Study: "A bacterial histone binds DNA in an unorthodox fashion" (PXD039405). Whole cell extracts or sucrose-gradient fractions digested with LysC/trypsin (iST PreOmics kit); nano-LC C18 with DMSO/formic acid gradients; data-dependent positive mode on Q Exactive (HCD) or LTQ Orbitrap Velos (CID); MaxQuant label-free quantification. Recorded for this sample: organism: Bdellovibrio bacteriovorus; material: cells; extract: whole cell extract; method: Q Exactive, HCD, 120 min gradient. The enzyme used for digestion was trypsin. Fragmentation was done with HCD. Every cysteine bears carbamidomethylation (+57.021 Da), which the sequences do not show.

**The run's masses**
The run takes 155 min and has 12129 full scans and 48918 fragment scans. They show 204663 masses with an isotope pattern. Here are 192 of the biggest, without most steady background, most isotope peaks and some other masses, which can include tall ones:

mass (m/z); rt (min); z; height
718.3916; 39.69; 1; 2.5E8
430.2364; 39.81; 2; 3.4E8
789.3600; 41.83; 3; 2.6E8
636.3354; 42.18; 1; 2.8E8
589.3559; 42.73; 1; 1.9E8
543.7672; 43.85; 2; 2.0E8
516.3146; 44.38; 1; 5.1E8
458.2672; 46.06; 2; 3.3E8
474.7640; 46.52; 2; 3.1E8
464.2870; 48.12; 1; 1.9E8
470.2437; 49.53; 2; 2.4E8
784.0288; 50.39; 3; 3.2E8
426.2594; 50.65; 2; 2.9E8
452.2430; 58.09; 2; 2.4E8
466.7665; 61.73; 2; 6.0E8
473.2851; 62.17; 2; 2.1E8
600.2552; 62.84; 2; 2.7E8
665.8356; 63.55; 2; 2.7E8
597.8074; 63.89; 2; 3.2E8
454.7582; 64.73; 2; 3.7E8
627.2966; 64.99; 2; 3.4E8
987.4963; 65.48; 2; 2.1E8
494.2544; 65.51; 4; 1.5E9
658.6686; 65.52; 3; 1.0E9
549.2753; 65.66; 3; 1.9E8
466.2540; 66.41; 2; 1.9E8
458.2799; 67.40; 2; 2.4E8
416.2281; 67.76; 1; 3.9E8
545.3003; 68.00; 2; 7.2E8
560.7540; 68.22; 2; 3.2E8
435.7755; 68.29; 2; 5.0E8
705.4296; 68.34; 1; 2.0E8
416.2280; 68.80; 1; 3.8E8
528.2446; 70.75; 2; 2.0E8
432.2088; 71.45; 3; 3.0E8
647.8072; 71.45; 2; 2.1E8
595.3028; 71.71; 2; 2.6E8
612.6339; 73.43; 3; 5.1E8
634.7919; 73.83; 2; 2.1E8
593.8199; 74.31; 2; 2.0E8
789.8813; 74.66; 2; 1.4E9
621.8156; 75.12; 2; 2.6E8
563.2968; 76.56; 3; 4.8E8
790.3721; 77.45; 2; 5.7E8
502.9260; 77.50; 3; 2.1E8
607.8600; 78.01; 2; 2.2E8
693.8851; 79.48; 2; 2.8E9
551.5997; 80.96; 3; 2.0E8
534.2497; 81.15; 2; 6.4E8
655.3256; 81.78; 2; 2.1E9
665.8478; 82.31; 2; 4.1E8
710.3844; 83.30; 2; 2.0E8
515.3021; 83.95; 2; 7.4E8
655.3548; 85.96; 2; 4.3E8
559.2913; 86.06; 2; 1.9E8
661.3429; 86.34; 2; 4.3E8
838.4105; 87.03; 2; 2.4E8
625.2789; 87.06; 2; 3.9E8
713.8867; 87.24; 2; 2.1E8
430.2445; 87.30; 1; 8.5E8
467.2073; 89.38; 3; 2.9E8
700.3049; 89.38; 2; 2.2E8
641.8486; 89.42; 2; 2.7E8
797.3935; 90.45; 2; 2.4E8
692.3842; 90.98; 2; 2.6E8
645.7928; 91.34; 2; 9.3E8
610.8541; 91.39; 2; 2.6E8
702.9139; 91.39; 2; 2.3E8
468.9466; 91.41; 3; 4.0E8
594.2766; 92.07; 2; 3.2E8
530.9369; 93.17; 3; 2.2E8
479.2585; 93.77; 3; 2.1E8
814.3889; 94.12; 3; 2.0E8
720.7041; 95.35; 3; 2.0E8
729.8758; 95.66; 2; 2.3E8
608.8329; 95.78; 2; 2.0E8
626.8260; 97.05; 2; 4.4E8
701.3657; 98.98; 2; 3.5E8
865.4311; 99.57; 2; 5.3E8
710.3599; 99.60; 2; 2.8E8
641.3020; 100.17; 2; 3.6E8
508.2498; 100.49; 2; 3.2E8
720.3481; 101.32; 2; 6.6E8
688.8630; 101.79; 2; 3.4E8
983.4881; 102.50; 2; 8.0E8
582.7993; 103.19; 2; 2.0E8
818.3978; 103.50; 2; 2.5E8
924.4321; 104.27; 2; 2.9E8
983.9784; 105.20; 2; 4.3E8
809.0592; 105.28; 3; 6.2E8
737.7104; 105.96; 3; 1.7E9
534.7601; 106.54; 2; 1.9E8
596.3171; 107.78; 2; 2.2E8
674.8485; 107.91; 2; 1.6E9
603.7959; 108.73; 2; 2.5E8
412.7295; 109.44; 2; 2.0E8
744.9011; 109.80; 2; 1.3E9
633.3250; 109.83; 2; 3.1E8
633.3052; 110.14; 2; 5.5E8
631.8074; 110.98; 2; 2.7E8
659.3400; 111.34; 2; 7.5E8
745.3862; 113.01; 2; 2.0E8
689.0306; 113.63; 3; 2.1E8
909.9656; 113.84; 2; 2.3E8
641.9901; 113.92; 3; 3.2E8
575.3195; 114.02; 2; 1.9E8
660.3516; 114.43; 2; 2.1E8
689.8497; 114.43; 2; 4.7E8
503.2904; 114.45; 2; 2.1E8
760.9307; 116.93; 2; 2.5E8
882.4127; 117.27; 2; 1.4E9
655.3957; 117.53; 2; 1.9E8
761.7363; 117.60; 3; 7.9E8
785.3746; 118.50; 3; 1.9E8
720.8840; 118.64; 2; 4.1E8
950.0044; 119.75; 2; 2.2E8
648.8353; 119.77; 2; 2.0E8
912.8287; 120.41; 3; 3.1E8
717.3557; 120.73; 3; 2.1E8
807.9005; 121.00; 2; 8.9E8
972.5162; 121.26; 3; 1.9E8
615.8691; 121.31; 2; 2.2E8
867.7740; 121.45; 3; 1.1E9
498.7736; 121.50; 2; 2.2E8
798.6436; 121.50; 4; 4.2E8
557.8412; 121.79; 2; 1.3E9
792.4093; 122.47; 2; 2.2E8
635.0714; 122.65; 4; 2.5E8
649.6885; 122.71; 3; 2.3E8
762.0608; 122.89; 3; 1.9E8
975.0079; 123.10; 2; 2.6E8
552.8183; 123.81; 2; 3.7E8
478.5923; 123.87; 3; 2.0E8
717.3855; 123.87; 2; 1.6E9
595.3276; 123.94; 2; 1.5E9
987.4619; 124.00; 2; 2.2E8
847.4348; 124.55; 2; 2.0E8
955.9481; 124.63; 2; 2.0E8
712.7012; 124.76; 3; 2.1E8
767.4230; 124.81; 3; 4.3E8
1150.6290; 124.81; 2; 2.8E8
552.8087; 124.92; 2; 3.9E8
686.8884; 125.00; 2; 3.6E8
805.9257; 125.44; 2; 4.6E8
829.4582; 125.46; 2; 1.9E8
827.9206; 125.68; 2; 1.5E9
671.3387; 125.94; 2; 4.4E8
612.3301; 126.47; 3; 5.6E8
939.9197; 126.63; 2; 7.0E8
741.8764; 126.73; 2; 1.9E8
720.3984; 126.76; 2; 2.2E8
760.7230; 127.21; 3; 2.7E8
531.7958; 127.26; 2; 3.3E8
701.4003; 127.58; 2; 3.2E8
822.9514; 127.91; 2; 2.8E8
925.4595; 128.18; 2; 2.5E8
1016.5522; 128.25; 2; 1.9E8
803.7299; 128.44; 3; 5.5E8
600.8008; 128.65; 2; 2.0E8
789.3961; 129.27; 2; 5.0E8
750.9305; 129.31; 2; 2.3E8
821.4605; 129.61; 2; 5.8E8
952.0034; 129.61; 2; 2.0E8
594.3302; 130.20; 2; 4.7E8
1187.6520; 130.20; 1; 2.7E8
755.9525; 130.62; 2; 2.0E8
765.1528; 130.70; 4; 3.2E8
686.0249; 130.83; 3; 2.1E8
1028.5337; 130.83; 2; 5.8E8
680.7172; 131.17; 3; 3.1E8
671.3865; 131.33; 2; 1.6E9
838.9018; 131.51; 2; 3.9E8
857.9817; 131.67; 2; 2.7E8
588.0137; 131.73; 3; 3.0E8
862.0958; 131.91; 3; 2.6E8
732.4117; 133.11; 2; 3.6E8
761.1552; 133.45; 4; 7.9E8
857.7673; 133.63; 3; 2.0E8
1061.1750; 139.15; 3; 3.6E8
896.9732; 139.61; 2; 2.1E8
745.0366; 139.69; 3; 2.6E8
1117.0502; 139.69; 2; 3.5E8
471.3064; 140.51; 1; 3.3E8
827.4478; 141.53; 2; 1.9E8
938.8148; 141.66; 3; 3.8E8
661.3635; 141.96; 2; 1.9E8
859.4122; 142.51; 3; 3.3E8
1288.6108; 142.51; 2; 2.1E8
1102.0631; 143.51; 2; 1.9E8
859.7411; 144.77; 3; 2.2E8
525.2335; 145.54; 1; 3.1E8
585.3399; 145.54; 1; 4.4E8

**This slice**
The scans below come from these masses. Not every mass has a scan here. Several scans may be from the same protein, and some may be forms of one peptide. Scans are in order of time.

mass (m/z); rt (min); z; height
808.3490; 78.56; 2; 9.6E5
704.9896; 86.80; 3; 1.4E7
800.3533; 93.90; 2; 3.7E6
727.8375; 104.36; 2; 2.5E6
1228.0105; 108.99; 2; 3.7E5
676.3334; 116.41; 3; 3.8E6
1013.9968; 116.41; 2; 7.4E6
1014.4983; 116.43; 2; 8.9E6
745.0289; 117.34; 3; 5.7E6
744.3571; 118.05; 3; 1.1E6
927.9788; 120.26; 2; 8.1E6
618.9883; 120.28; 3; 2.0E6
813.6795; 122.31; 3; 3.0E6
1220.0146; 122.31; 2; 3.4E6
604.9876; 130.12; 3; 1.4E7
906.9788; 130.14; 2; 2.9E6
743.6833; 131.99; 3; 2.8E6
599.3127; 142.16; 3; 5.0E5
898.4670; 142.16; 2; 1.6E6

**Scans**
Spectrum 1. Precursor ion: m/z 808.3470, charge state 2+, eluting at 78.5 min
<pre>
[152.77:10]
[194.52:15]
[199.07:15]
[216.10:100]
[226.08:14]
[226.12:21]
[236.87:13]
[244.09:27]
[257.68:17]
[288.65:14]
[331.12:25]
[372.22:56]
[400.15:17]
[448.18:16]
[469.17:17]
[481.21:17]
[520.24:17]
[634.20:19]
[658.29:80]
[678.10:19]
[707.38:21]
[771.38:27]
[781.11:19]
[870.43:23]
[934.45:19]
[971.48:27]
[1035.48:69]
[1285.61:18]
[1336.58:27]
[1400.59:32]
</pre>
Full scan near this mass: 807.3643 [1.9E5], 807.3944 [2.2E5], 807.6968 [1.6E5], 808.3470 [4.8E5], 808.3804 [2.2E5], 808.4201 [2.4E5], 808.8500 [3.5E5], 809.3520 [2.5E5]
Hits:
#1 SQDSYTYISM[Oxidation]NYK (fairly confident)
What each peak is:
199.07  b2-NH3+
216.10  b2+
244.09  internal QD
331.12  b3+
400.15  b4-H2O+
658.29  y5+
771.38  y6+
934.45  y7+
971.48  y8-CH4SO+
1035.48  y8+
1400.59  y11+

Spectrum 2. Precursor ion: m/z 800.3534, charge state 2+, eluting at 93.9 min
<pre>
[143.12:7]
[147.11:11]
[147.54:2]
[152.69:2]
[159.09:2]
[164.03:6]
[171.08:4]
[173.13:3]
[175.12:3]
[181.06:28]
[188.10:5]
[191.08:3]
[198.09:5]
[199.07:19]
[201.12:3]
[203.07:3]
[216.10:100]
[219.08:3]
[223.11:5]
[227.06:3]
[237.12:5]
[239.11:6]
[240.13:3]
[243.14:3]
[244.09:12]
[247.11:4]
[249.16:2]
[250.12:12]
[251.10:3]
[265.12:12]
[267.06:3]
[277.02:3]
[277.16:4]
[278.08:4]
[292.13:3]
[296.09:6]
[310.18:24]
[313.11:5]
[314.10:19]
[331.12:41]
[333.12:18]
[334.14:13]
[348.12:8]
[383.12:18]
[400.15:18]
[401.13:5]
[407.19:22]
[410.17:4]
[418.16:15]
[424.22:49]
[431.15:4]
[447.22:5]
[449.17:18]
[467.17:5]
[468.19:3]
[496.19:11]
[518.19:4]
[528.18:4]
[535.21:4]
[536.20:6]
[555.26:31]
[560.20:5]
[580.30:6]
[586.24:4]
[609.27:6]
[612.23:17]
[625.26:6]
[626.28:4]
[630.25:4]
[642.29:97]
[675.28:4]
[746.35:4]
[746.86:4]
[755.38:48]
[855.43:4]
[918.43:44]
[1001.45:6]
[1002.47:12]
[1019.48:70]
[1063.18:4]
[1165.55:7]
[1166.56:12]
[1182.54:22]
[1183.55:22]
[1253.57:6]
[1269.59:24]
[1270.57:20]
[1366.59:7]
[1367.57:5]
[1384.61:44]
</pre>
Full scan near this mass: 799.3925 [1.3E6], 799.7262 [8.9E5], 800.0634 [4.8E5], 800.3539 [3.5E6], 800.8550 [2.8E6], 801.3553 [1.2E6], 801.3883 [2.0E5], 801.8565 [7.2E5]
Relative to scan 1, this peptide measures about 15.99 Da lighter. Recurring here: scan 1's b2+ and b3+. Moved by the same mass: scan 1's y5+ to 642.29, y6+ to 755.38, y8+ to 1019.48, y11+ to 1384.61.
Hits:
#1 SQDSYTYISMNYK (confident)
What each peak is:
147.11  y1+
173.13  internal IS-CO
188.10  a2+
191.08  internal SM-CO
198.09  b2-H2O+
199.07  b2-NH3+
201.12  internal IS
203.07  internal DS
216.10  b2+
219.08  internal SM
223.11  internal SY-CO
237.12  internal YT-CO
244.09  internal QD
247.11  internal YT-H2O
249.16  internal YI-CO
251.10  internal SY
265.12  internal YT
277.16  internal YI
310.18  y2+
313.11  b3-H2O+
314.10  b3-NH3+
331.12  b3+
333.12  internal SMN
400.15  b4-H2O+
401.13  b4-NH3+
407.19  y3-NH3+
418.16  b4+
424.22  y3+
467.17  internal DSYT
496.19  internal SMNY
555.26  y4+
625.26  y5-NH3+
642.29  y5+
755.38  y6+
918.43  y7+
1002.47  y8-NH3+
1019.48  y8+
1182.54  y9+
1183.55  y9+ M+1
1269.59  y10+
1366.59  y11-H2O+
1367.57  y11-NH3+
1384.61  y11+

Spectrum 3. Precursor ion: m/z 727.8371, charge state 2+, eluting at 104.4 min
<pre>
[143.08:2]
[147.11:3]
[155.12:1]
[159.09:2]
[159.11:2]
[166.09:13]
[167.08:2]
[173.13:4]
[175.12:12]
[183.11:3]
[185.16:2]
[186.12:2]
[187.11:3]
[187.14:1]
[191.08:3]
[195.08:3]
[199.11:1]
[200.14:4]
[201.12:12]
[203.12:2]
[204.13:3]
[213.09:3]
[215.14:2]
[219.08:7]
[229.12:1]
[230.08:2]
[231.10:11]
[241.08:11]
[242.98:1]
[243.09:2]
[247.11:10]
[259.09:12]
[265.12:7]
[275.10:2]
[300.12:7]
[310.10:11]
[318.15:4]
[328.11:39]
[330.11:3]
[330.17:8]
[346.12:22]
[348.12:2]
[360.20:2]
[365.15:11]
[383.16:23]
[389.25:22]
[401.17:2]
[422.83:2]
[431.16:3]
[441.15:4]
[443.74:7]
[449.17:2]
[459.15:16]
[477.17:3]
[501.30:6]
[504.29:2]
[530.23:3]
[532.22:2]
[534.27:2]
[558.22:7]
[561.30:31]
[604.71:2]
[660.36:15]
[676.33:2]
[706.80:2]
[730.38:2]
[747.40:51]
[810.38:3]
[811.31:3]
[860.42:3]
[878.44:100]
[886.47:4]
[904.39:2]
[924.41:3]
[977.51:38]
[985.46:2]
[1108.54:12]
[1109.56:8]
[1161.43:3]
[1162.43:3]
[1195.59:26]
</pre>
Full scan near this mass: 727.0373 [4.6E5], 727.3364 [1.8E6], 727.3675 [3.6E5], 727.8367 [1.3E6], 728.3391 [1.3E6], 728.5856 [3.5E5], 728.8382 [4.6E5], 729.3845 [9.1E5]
Hits:
#1 EESMVMSVGDTLR isolated at M+1 (confident)
What each peak is:
159.11  internal SV-CO
175.12  y1+
187.11  internal SV
187.14  internal TL-CO
191.08  internal SM-CO
215.14  internal TL
219.08  internal SM
231.10  a2+
241.08  b2-H2O+
259.09  b2+
318.15  internal SMV
328.11  b3-H2O+
330.11  internal ESM-H2O
330.17  internal DTL
346.12  b3+
348.12  internal ESM
389.25  y3+
459.15  b4-H2O+
477.17  b4+
558.22  b5-H2O+
561.30  y5+
660.36  y6+
730.38  y7-NH3+
747.40  y7+
860.42  y8-H2O+
878.44  y8+
977.51  y9+
1108.54  y10+
1195.59  y11+

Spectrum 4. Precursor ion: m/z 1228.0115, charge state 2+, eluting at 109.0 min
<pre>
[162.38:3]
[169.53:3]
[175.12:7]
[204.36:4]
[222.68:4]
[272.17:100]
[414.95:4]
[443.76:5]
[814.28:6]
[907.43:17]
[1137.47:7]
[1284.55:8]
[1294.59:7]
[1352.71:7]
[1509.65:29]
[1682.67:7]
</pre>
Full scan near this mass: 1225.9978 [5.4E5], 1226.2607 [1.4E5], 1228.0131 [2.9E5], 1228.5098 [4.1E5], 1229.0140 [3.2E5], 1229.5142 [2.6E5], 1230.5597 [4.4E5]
Hits:
#1 TASFNYDM[Oxidation]PQFDDGNYVSDPR (fairly confident)
What each peak is:
175.12  y1+
272.17  y2+
907.43  y8+
1137.47  y10+
1284.55  y11+
1509.65  y13+

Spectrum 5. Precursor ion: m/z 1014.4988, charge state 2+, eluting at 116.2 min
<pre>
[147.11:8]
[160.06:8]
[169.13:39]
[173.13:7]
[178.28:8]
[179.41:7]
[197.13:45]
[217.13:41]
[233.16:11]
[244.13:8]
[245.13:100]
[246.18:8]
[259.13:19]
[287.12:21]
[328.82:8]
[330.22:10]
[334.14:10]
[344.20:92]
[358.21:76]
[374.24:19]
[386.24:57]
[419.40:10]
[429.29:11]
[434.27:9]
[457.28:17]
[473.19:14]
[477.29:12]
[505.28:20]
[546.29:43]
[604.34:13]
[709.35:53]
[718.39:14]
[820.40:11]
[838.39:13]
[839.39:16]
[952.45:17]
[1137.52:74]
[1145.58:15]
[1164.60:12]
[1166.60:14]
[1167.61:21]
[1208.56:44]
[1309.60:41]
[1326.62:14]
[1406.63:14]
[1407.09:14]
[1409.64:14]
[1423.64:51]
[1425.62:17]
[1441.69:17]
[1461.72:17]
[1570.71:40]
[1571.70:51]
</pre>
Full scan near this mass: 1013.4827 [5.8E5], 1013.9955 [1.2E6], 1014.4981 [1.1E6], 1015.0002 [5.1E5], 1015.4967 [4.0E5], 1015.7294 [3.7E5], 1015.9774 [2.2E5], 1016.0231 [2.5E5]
Hits:
#1 VPFIFNTAGQNEYGDQVK isolated at M+1 (confident)
What each peak is:
147.11  y1+
169.13  a2+
197.13  b2+
217.13  internal PF-CO
245.13  internal PF
246.18  y2+
344.20  b3+
358.21  internal PFI
374.24  y3+
429.29  a4+
457.28  b4+
505.28  internal PFIF
546.29  y5+
604.34  b5+
709.35  y6+
718.39  b6+
838.39  y7+
839.39  y7+ M+1
952.45  y8+
1137.52  y10+
1208.56  y11+
1309.60  y12+
1406.63  y13-NH3+
1423.64  y13+
1570.71  y14+
1571.70  y14+ M+1

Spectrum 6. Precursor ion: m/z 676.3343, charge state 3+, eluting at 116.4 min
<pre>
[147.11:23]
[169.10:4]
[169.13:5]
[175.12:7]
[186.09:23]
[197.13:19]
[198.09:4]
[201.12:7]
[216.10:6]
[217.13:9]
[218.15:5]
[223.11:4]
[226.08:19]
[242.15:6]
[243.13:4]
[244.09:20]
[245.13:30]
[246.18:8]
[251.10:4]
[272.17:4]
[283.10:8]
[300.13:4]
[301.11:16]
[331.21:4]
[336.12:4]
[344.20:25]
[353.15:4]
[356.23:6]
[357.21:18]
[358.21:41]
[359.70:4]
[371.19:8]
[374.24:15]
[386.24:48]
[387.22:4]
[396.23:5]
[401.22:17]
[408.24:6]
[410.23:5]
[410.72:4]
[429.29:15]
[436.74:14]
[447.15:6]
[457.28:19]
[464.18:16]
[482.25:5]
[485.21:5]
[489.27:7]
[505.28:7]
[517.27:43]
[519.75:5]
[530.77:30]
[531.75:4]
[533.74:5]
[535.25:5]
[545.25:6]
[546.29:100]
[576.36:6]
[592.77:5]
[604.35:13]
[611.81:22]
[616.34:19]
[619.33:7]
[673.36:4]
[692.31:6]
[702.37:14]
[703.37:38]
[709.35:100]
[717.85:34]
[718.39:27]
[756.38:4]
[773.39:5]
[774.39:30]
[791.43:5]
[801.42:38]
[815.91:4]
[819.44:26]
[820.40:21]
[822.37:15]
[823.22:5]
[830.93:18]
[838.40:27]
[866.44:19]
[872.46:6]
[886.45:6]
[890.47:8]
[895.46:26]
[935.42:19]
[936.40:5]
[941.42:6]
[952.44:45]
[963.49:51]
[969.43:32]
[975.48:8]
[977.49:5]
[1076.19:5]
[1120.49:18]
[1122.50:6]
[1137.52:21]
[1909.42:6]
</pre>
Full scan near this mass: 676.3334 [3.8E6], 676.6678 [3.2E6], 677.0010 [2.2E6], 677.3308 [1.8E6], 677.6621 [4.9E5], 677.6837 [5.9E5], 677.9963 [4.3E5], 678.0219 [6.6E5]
Hits:
#1 VPFIFNTAGQNEYGDQVK (confident)
What each peak is:
147.11  y1+
169.13  a2+
197.13  b2+
246.18  y2+
300.13  internal GQN
301.11  internal GDQ
336.12  internal YGD
344.20  b3+
356.23  y3-H2O+
357.21  y3-NH3+
358.21  internal PFI
374.24  y3+
429.29  a4+
457.28  b4+
464.18  internal NEYG
489.27  y4+
505.28  internal PFIF
531.75  y9-H2O++
546.29  y5+
576.36  a5+
604.35  b5+
619.33  internal PFIFN
709.35  y6+
718.39  b6+
801.42  b7-H2O+
819.44  b7+
838.40  y7+
872.46  b8-H2O+
890.47  b8+
935.42  y8-NH3+
952.44  y8+
1120.49  y10-NH3+
1137.52  y10+

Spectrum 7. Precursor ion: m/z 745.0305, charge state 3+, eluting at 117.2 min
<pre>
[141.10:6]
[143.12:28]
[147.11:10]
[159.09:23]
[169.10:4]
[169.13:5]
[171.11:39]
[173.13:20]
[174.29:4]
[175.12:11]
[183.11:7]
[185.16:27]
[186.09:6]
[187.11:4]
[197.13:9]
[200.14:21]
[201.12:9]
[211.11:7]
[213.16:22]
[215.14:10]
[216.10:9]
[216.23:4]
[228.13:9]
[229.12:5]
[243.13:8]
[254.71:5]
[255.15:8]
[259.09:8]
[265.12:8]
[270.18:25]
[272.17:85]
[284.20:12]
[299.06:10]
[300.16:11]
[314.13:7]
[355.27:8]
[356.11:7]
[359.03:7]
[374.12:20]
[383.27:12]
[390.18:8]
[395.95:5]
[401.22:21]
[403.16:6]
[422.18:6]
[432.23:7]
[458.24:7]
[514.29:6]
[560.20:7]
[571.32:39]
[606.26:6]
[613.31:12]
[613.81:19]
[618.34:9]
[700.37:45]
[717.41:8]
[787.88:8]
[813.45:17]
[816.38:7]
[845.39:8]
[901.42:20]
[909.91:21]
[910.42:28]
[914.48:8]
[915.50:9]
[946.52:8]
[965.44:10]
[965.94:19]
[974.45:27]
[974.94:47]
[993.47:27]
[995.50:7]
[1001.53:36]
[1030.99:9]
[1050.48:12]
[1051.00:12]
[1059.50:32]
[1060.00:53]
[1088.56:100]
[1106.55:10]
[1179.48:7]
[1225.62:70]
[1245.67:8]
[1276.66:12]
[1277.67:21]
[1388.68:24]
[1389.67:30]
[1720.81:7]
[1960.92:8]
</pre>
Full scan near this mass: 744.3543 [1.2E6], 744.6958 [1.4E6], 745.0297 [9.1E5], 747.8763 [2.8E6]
Hits:
#1 IGIEEDWYHSSTIEGIEPR isolated at M+2 (confident)
What each peak is:
143.12  a2+
159.09  imm(W)
171.11  b2+
175.12  y1+
197.13  internal TI-H2O
215.14  internal TI
243.13  internal IE
255.15  y2-NH3+
259.09  internal EE
272.17  y2+
284.20  b3+
300.16  internal GIE
356.11  internal EED-H2O
374.12  internal EED
401.22  y3+
514.29  y4+
560.20  internal EEDW
571.32  y5+
613.31  y11++
613.81  y11++ M+1
700.37  y6+
787.88  y13++
813.45  y7+
845.39  y14++
901.42  y15-NH3++
909.91  y15++
910.42  y15++ M+1
914.48  y8+
965.44  y16-H2O++
965.94  y16-NH3++
974.45  y16++
1001.53  y9+
1030.99  y17++
1050.48  y18-H2O++
1051.00  y18-NH3++
1059.50  y18++
1088.56  y10+
1225.62  y11+
1388.68  y12+
1389.67  y12+ M+1

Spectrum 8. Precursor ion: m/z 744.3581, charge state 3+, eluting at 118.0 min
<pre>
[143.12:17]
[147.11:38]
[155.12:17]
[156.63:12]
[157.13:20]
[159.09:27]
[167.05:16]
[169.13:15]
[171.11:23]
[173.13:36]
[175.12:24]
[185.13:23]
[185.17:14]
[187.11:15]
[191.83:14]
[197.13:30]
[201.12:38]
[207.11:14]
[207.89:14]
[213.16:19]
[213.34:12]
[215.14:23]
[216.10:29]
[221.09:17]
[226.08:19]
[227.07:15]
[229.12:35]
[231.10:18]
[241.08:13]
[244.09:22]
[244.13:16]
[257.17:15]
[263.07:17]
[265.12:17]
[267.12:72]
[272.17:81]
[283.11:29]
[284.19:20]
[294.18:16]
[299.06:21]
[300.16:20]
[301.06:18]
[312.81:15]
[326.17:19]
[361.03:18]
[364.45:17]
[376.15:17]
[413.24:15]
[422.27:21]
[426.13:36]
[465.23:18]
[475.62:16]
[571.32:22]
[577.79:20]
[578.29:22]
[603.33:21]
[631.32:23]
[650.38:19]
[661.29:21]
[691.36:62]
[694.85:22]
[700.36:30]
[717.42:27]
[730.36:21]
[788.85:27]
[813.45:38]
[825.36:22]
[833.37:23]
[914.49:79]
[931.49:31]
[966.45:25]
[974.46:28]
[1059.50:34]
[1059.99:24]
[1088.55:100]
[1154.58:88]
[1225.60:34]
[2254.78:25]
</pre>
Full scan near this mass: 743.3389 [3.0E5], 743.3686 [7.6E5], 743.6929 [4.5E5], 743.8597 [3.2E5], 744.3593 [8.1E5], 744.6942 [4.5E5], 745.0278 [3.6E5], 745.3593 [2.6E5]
Hits:
#1 IGIEEDWYHSSTIEGIEPR (confident)
What each peak is:
143.12  a2+
159.09  imm(W)
171.11  b2+
175.12  y1+
272.17  y2+
284.19  b3+
300.16  internal GIE
413.24  b4+
571.32  y5+
694.85  y12++
700.36  y6+
813.45  y7+
914.49  y8+
974.46  y16++
1059.50  y18++
1088.55  y10+
1225.60  y11+

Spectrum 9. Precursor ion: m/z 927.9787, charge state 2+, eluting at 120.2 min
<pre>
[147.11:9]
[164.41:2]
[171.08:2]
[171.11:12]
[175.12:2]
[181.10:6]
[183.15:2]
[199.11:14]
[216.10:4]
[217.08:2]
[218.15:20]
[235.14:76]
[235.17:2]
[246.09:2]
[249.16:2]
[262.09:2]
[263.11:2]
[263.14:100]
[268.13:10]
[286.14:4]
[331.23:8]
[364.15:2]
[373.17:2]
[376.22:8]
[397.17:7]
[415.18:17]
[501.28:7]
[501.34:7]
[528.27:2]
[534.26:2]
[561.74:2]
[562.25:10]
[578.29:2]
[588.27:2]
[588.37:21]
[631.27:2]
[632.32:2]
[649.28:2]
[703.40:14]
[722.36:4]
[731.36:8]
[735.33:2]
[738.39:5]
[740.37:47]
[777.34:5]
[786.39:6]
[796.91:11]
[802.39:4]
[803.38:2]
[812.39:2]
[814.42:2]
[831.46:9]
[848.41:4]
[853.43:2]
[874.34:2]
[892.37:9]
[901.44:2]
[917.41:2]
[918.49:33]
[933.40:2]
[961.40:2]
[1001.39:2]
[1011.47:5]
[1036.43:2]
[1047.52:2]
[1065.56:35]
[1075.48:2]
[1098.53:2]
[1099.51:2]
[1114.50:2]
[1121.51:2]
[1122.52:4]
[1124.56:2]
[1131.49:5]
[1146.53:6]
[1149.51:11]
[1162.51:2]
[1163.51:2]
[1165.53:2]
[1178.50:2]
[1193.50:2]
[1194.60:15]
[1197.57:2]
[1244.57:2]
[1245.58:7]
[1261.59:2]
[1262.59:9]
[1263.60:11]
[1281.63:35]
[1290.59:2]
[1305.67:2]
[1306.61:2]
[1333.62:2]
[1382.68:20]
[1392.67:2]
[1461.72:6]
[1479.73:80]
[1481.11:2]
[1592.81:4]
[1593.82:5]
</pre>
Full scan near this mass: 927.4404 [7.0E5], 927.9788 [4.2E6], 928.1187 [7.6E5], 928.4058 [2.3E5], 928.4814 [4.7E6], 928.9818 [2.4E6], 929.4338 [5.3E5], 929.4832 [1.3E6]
Hits:
#1 VYLPTSEFSQDSGLIAK (confident)
What each peak is:
147.11  y1+
171.11  internal GL
181.10  internal PT-H2O
199.11  internal PT
216.10  internal SQ
217.08  internal SE
218.15  y2+
235.14  a2+
263.14  b2+
268.13  internal PTS-H2O
286.14  internal PTS
331.23  y3+
364.15  internal SEF
373.17  internal DSGL
376.22  b3+
415.18  internal PTSE
501.34  y5+
562.25  internal PTSEF
588.37  y6+
632.32  y12-H2O++
649.28  internal PTSEFS
703.40  y7+
731.36  y14-H2O++
740.37  y14++
796.91  y15++
814.42  y8-NH3+
831.46  y8+
918.49  y9+
1065.56  y10+
1194.60  y11+
1281.63  y12+
1382.68  y13+
1461.72  y14-H2O+
1479.73  y14+
1592.81  y15+
1593.82  y15+ M+1

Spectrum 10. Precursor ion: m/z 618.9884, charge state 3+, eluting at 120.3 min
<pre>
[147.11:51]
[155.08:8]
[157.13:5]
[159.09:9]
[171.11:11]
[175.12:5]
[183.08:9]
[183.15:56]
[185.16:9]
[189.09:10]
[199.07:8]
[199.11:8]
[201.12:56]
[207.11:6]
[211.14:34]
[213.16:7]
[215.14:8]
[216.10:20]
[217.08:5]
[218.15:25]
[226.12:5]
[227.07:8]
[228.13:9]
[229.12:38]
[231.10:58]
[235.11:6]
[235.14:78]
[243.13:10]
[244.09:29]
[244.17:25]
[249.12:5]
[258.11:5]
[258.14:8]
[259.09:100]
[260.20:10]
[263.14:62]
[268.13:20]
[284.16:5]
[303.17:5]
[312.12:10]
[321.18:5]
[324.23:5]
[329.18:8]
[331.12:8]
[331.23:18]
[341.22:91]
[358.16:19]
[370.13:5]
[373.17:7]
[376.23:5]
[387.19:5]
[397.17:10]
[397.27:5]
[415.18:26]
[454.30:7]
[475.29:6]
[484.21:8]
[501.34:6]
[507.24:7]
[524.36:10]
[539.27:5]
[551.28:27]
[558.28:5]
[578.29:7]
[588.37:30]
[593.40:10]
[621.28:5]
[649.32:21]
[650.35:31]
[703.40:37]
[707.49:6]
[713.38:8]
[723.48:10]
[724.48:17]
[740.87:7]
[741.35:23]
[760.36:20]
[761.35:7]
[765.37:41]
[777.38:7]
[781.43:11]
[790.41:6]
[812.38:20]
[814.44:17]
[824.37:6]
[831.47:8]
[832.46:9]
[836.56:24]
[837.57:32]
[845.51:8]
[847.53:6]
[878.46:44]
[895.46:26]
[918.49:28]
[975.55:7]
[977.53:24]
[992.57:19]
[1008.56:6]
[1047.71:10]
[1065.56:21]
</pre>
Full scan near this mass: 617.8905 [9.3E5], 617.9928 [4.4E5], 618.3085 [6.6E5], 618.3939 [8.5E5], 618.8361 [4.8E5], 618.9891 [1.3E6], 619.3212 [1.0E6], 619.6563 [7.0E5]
The same neutral mass as scan 9, at another charge and at about the same time. Recurring here: that scan's y2+, y3+, y5+, y6+, y7+, y8+, y9+ and y10+.
Hits:
#1 VYLPTSEFSQDSGLIAK (confident)
What each peak is:
147.11  y1+
201.12  y2-NH3+
218.15  y2+
235.14  a2+
258.14  internal SGL
263.14  b2+
331.12  internal SQD
331.23  y3+
373.17  internal DSGL
376.23  b3+
415.18  internal PTSE
501.34  y5+
588.37  y6+
703.40  y7+
790.41  b7+
814.44  y8-NH3+
831.47  y8+
878.46  y16++
918.49  y9+
1065.56  y10+

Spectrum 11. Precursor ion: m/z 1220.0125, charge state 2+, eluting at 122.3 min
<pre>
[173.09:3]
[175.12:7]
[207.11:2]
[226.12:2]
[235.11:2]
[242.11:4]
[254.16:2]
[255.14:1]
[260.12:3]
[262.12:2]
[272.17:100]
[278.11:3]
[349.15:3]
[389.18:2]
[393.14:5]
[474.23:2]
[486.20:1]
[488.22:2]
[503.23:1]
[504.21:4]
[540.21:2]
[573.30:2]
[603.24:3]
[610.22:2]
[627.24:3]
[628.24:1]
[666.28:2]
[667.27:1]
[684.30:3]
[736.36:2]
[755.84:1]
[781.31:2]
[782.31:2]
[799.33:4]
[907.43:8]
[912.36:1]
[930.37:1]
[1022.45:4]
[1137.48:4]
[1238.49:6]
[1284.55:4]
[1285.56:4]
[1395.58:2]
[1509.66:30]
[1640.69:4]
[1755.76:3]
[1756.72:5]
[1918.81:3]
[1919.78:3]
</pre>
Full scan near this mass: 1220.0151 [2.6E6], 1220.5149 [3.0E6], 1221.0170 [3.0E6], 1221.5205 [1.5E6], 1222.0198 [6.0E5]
Compared with scan 4, this peptide measures about 16.00 Da lighter. The peaks in common include scan 4's y1+, y2+, y8+, y10+, y11+ and y13+.
Hits:
#1 TASFNYDMPQFDDGNYVSDPR (confident)
What each peak is:
173.09  b2+
175.12  y1+
207.11  internal SF-CO
226.12  internal PQ
235.11  internal SF
242.11  b3-H2O+
254.16  y2-H2O+
255.14  y2-NH3+
260.12  b3+
262.12  internal FN
272.17  y2+
278.11  internal NY
349.15  internal SFN
389.18  b4-H2O+
393.14  internal NYD
474.23  y4+
488.22  internal PQFD
503.23  b5-H2O+
504.21  b5-NH3+
540.21  internal FNYD
573.30  y5+
603.24  internal PQFDD
666.28  b6-H2O+
667.27  b6-NH3+
684.30  b6+
736.36  y6+
781.31  b7-H2O+
799.33  b7+
907.43  y8+
912.36  b8-H2O+
930.37  b8+
1022.45  y9+
1137.48  y10+
1284.55  y11+
1285.56  y11+ M+1
1395.58  y12-NH3+
1509.66  y13+
1640.69  y14+

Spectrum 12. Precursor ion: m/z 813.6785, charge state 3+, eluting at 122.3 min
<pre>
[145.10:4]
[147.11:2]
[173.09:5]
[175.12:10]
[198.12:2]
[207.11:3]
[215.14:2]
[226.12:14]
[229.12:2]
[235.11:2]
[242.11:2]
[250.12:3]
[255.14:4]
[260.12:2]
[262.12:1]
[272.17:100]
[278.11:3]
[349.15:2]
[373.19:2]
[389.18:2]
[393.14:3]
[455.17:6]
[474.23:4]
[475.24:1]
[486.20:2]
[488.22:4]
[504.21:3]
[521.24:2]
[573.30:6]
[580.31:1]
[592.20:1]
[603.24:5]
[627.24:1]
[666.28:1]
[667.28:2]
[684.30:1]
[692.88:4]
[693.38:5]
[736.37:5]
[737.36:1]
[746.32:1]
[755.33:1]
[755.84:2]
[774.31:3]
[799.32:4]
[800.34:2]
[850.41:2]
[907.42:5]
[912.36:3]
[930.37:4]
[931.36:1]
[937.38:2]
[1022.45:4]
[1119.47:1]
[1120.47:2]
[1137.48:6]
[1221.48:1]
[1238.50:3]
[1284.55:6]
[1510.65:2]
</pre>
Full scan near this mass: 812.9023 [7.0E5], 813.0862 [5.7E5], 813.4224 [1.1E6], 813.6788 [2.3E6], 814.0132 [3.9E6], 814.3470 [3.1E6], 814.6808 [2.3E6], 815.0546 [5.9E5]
Same neutral mass as scan 11, at another charge and at about the same time. The peaks in common include that scan's y2+, y4+, y5+, y6+, y8+, y9+, y10+ and y11+.
Hits:
#1 TASFNYDMPQFDDGNYVSDPR (confident)
What each peak is:
145.10  a2+
173.09  b2+
175.12  y1+
198.12  internal PQ-CO
207.11  internal SF-CO
226.12  internal PQ
235.11  internal SF
242.11  b3-H2O+
250.12  internal NY-CO
255.14  y2-NH3+
260.12  b3+
262.12  internal FN
272.17  y2+
278.11  internal NY
349.15  internal SFN
373.19  internal PQF
389.18  b4-H2O+
393.14  internal NYD
474.23  y4+
504.21  b5-NH3+
521.24  b5+
573.30  y5+
603.24  internal PQFDD
666.28  b6-H2O+
667.28  b6-NH3+
684.30  b6+
736.37  y6+
746.32  y13-H2O++
755.33  y13++
799.32  b7+
850.41  y7+
907.42  y8+
912.36  b8-H2O+
930.37  b8+
1022.45  y9+
1119.47  y10-H2O+
1120.47  y10-NH3+
1137.48  y10+
1284.55  y11+

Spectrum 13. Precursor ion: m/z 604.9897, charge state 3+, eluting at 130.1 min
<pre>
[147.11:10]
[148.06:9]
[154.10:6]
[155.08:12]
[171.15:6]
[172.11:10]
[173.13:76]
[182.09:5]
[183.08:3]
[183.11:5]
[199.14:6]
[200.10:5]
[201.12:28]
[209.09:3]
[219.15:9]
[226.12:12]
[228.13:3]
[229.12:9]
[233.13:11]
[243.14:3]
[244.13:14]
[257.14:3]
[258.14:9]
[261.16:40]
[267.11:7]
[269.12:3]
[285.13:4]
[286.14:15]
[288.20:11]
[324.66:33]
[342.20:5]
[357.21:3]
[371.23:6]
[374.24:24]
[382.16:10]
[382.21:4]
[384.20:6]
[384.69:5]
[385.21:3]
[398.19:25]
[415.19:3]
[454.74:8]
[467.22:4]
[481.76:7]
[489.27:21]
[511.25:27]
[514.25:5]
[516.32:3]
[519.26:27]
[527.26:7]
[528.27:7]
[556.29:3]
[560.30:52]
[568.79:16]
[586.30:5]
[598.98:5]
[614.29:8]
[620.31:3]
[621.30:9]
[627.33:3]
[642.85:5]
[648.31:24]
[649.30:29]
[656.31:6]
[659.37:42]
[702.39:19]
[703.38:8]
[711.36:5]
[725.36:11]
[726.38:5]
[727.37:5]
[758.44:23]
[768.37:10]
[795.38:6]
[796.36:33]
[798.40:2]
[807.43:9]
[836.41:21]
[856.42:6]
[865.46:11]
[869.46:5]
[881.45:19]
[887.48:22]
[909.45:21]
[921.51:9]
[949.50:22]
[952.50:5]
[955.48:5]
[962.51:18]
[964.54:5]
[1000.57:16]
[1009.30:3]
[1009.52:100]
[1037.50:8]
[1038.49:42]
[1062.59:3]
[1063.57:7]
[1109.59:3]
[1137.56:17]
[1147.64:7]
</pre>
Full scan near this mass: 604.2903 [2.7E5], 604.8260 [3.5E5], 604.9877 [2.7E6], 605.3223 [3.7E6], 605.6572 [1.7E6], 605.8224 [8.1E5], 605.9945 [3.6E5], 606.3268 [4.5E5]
Hits:
#1 QASLEHFLEVVADINK (confident)
What each peak is:
147.11  y1+
171.15  internal VV-CO
172.11  a2+
173.13  internal SL-CO
182.09  b2-H2O+
183.08  b2-NH3+
183.11  internal SL-H2O
199.14  internal VV
200.10  b2+
201.12  internal SL
228.13  internal IN
229.12  internal EV
243.14  internal LE
244.13  y2-NH3+
261.16  y2+
267.11  internal EH
269.12  b3-H2O+
286.14  internal VAD
324.66  b6-H2O++
342.20  internal LEV
357.21  y3-NH3+
374.24  y3+
382.21  b4-H2O+
385.21  internal VVAD
398.19  b7-H2O++
454.74  b8-H2O++
467.22  internal SLEH
489.27  y4+
511.25  b5-H2O+
519.26  b9-H2O++
527.26  internal LEHF
528.27  b9++
560.30  y5+
568.79  b10-H2O++
598.98  precursor-H2O+++
627.33  b11++
642.85  y11++
648.31  b6-H2O+
649.30  b6-NH3+
659.37  y6+
711.36  b13-H2O++
758.44  y7+
795.38  b7-H2O+
796.36  b7-NH3+
807.43  y14++
887.48  y8+
909.45  b8-NH3+
1000.57  y9+
1037.50  b9-H2O+
1038.49  b9-NH3+
1137.56  b10-NH3+
1147.64  y10+

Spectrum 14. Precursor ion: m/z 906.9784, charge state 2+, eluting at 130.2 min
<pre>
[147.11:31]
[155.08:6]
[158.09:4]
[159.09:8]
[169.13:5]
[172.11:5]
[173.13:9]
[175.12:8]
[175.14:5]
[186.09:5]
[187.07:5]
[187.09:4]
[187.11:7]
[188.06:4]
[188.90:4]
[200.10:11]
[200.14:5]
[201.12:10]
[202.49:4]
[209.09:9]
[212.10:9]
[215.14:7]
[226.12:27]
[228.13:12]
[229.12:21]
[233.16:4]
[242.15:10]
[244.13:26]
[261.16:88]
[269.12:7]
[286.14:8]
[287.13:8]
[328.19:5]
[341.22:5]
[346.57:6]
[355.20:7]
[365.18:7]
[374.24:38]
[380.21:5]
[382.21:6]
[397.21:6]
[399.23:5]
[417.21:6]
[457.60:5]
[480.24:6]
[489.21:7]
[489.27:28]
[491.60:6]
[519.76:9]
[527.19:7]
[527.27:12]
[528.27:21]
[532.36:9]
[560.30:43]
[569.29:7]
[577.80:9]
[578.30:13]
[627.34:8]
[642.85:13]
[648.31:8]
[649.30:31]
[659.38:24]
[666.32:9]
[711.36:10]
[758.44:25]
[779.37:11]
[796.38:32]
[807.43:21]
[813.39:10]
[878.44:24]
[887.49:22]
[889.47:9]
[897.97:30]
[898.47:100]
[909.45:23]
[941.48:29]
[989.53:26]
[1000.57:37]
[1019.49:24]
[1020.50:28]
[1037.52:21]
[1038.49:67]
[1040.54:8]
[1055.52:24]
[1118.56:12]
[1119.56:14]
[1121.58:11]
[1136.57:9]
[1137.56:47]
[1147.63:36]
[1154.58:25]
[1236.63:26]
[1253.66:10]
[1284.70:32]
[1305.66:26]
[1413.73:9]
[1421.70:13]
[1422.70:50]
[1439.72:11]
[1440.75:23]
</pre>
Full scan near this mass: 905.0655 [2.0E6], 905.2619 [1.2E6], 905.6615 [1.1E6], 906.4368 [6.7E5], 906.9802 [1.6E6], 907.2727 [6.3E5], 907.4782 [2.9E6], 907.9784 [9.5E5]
The same neutral mass as scan 13, in a different charge state and at about the same time. Recurring here: scan 13's y5+, y6+, y7+, y8+, y9+, y10+, y11++ and y14++.
Hits:
#1 QASLEHFLEVVADINK (confident)
What each peak is:
147.11  y1+
172.11  a2+
173.13  internal SL-CO
187.07  internal AD
200.10  b2+
200.14  internal IN-CO
201.12  internal SL
228.13  internal IN
229.12  internal EV
244.13  y2-NH3+
261.16  y2+
269.12  b3-H2O+
286.14  internal VAD
287.13  b3+
328.19  internal EVV
374.24  y3+
382.21  b4-H2O+
489.27  y4+
519.76  b9-NH3++
527.27  internal LEHF
528.27  b9++
560.30  y5+
569.29  b10-NH3++
577.80  b10++
627.34  b11++
642.85  y11++
648.31  b6-H2O+
649.30  b6-NH3+
659.38  y6+
666.32  b6+
711.36  b13-H2O++
758.44  y7+
796.38  b7-NH3+
807.43  y14++
813.39  b7+
887.49  y8+
897.97  precursor-H2O++
898.47  precursor-NH3++
909.45  b8-NH3+
1000.57  y9+
1037.52  b9-H2O+
1038.49  b9-NH3+
1055.52  b9+
1136.57  b10-H2O+
1137.56  b10-NH3+
1147.63  y10+
1154.58  b10+
1236.63  b11-NH3+
1253.66  b11+
1284.70  y11+
1413.73  y12+
1421.70  b13-H2O+
1422.70  b13-NH3+
1439.72  b13+

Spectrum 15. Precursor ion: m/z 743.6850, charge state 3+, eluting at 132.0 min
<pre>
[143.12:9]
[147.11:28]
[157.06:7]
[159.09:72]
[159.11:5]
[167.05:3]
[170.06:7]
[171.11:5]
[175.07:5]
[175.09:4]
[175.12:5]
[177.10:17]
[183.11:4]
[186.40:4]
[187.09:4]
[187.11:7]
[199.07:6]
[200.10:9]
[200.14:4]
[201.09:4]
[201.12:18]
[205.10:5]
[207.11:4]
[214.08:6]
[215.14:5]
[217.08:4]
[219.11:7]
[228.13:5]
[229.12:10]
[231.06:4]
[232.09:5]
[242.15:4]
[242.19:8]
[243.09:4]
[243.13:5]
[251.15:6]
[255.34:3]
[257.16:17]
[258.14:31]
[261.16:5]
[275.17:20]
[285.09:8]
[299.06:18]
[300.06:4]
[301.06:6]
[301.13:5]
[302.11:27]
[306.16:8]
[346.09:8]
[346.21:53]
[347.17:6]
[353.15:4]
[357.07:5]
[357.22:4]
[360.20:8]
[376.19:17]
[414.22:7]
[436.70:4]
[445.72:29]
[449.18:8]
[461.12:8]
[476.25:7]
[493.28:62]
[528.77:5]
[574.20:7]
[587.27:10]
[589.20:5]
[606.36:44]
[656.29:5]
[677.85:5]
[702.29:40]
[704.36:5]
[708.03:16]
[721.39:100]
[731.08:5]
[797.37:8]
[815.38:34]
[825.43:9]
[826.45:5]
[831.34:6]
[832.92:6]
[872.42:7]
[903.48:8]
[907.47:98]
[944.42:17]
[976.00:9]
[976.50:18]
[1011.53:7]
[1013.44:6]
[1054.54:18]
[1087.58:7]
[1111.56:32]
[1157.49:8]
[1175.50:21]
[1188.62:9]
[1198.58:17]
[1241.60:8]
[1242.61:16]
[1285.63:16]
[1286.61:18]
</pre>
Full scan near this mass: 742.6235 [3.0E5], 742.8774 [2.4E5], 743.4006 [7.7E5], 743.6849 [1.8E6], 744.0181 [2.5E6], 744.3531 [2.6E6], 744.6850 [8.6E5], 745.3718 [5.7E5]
Hits:
#1 LKDDDDLESSGFWDLFAQK (confident)
What each peak is:
147.11  y1+
157.06  internal SS-H2O
159.09  imm(W)
175.07  internal SS
177.10  internal GF-CO
199.07  internal ES-H2O
200.10  internal AQ
201.12  internal DL-CO
205.10  internal GF
214.08  internal SSG-H2O
215.14  internal LE-CO
217.08  internal ES
219.11  internal FA
229.12  internal DL
231.06  internal DD
232.09  internal SSG
242.19  b2+
243.13  internal LE
257.16  y2-H2O+
258.14  y2-NH3+
261.16  internal LF
275.17  y2+
302.11  internal WD
346.09  internal DDD
346.21  y3+
347.17  internal FAQ
357.22  b3+
376.19  internal DLF
445.72  y7-NH3++
449.18  internal FWD
461.12  internal DDDD
476.25  y4-NH3+
493.28  y4+
587.27  b5+
606.36  y5+
702.29  b6+
704.36  y6-NH3+
721.39  y6+
797.37  b7-H2O+
815.38  b7+
907.47  y7+
944.42  b8+
1013.44  b9-H2O+
1054.54  y8+
1111.56  y9+
1157.49  b11-H2O+
1175.50  b11+
1198.58  y10+
1285.63  y11+

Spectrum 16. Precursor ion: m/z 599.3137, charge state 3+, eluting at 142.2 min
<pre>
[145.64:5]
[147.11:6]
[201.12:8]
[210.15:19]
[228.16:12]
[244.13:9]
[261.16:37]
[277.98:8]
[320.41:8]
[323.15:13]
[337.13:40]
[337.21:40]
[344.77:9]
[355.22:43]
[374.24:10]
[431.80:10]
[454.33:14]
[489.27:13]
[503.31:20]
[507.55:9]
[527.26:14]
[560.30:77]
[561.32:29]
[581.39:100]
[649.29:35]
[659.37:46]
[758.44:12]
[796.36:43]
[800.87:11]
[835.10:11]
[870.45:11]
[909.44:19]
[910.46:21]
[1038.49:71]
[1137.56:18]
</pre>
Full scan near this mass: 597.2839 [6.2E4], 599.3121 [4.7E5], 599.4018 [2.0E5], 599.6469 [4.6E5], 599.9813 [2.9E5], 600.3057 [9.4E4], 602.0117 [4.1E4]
Relative to scan 14, this peptide measures about 17.02 Da lighter. Shared peaks include that scan's y1+, y2+, y3+, y4+, y5+, y6+ and y7+. Moved by the same mass: that scan's b6+ to 649.29, b7+ to 796.36, b9+ to 1038.49, b10+ to 1137.56.
Hits:
#1 [Gln->pyro-Glu]-QASLEHFLEVVADINK (confident)
What each peak is:
147.11  y1+
201.12  internal SL
244.13  y2-NH3+
261.16  y2+
374.24  y3+
489.27  y4+
527.26  internal LEHF
560.30  y5+
649.29  b6+
659.37  y6+
758.44  y7+
796.36  b7+
870.45  y8-NH3+
909.44  b8+
1038.49  b9+
1137.56  b10+

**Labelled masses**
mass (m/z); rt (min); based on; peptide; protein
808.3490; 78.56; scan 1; SQDSYTYISM[Oxidation]NYK; Uncharacterized protein (Q6MKM9)
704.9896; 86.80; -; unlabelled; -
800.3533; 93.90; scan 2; SQDSYTYISMNYK; Uncharacterized protein (Q6MKM9)
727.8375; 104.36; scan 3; EESMVMSVGDTLR isolated at M+1; Uncharacterized protein (Q6MKM9)
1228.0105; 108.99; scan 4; TASFNYDM[Oxidation]PQFDDGNYVSDPR; Uncharacterized protein (Q6MKM9)
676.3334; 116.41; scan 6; VPFIFNTAGQNEYGDQVK; Uncharacterized protein (Q6MKM9)
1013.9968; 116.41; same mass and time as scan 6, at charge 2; VPFIFNTAGQNEYGDQVK; Uncharacterized protein (Q6MKM9)
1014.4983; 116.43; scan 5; VPFIFNTAGQNEYGDQVK isolated at M+1; Uncharacterized protein (Q6MKM9)
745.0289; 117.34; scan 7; IGIEEDWYHSSTIEGIEPR isolated at M+2; Uncharacterized protein (Q6MKM9)
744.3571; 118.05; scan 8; IGIEEDWYHSSTIEGIEPR; Uncharacterized protein (Q6MKM9)
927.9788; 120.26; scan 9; VYLPTSEFSQDSGLIAK; Uncharacterized protein (Q6MKM9)
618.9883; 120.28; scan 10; VYLPTSEFSQDSGLIAK; Uncharacterized protein (Q6MKM9)
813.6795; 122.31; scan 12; TASFNYDMPQFDDGNYVSDPR; Uncharacterized protein (Q6MKM9)
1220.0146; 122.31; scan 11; TASFNYDMPQFDDGNYVSDPR; Uncharacterized protein (Q6MKM9)
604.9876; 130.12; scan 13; QASLEHFLEVVADINK; Uncharacterized protein (Q6MKM9)
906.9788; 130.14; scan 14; QASLEHFLEVVADINK; Uncharacterized protein (Q6MKM9)
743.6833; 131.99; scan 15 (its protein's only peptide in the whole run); LKDDDDLESSGFWDLFAQK; tRNA threonylcarbamoyladenosine biosynthesis protein TsaE (Q6MLS3) (rests on one peptide)
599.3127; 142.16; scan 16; [Gln->pyro-Glu]-QASLEHFLEVVADINK; Uncharacterized protein (Q6MKM9)
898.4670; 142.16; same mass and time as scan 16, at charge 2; [Gln->pyro-Glu]-QASLEHFLEVVADINK; Uncharacterized protein (Q6MKM9)

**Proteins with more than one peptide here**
- Scans 1, 2, 3, 4, 5, 6, 7, 8, 9, 10, 11, 12, 13, 14 and 16: 7 peptides of Uncharacterized protein (Bd2359, Q6MKM9). These scans cover residues 25-37, 64-76, 87-104, 135-151, 182-202, 207-222 and 230-248 of its 306 residues.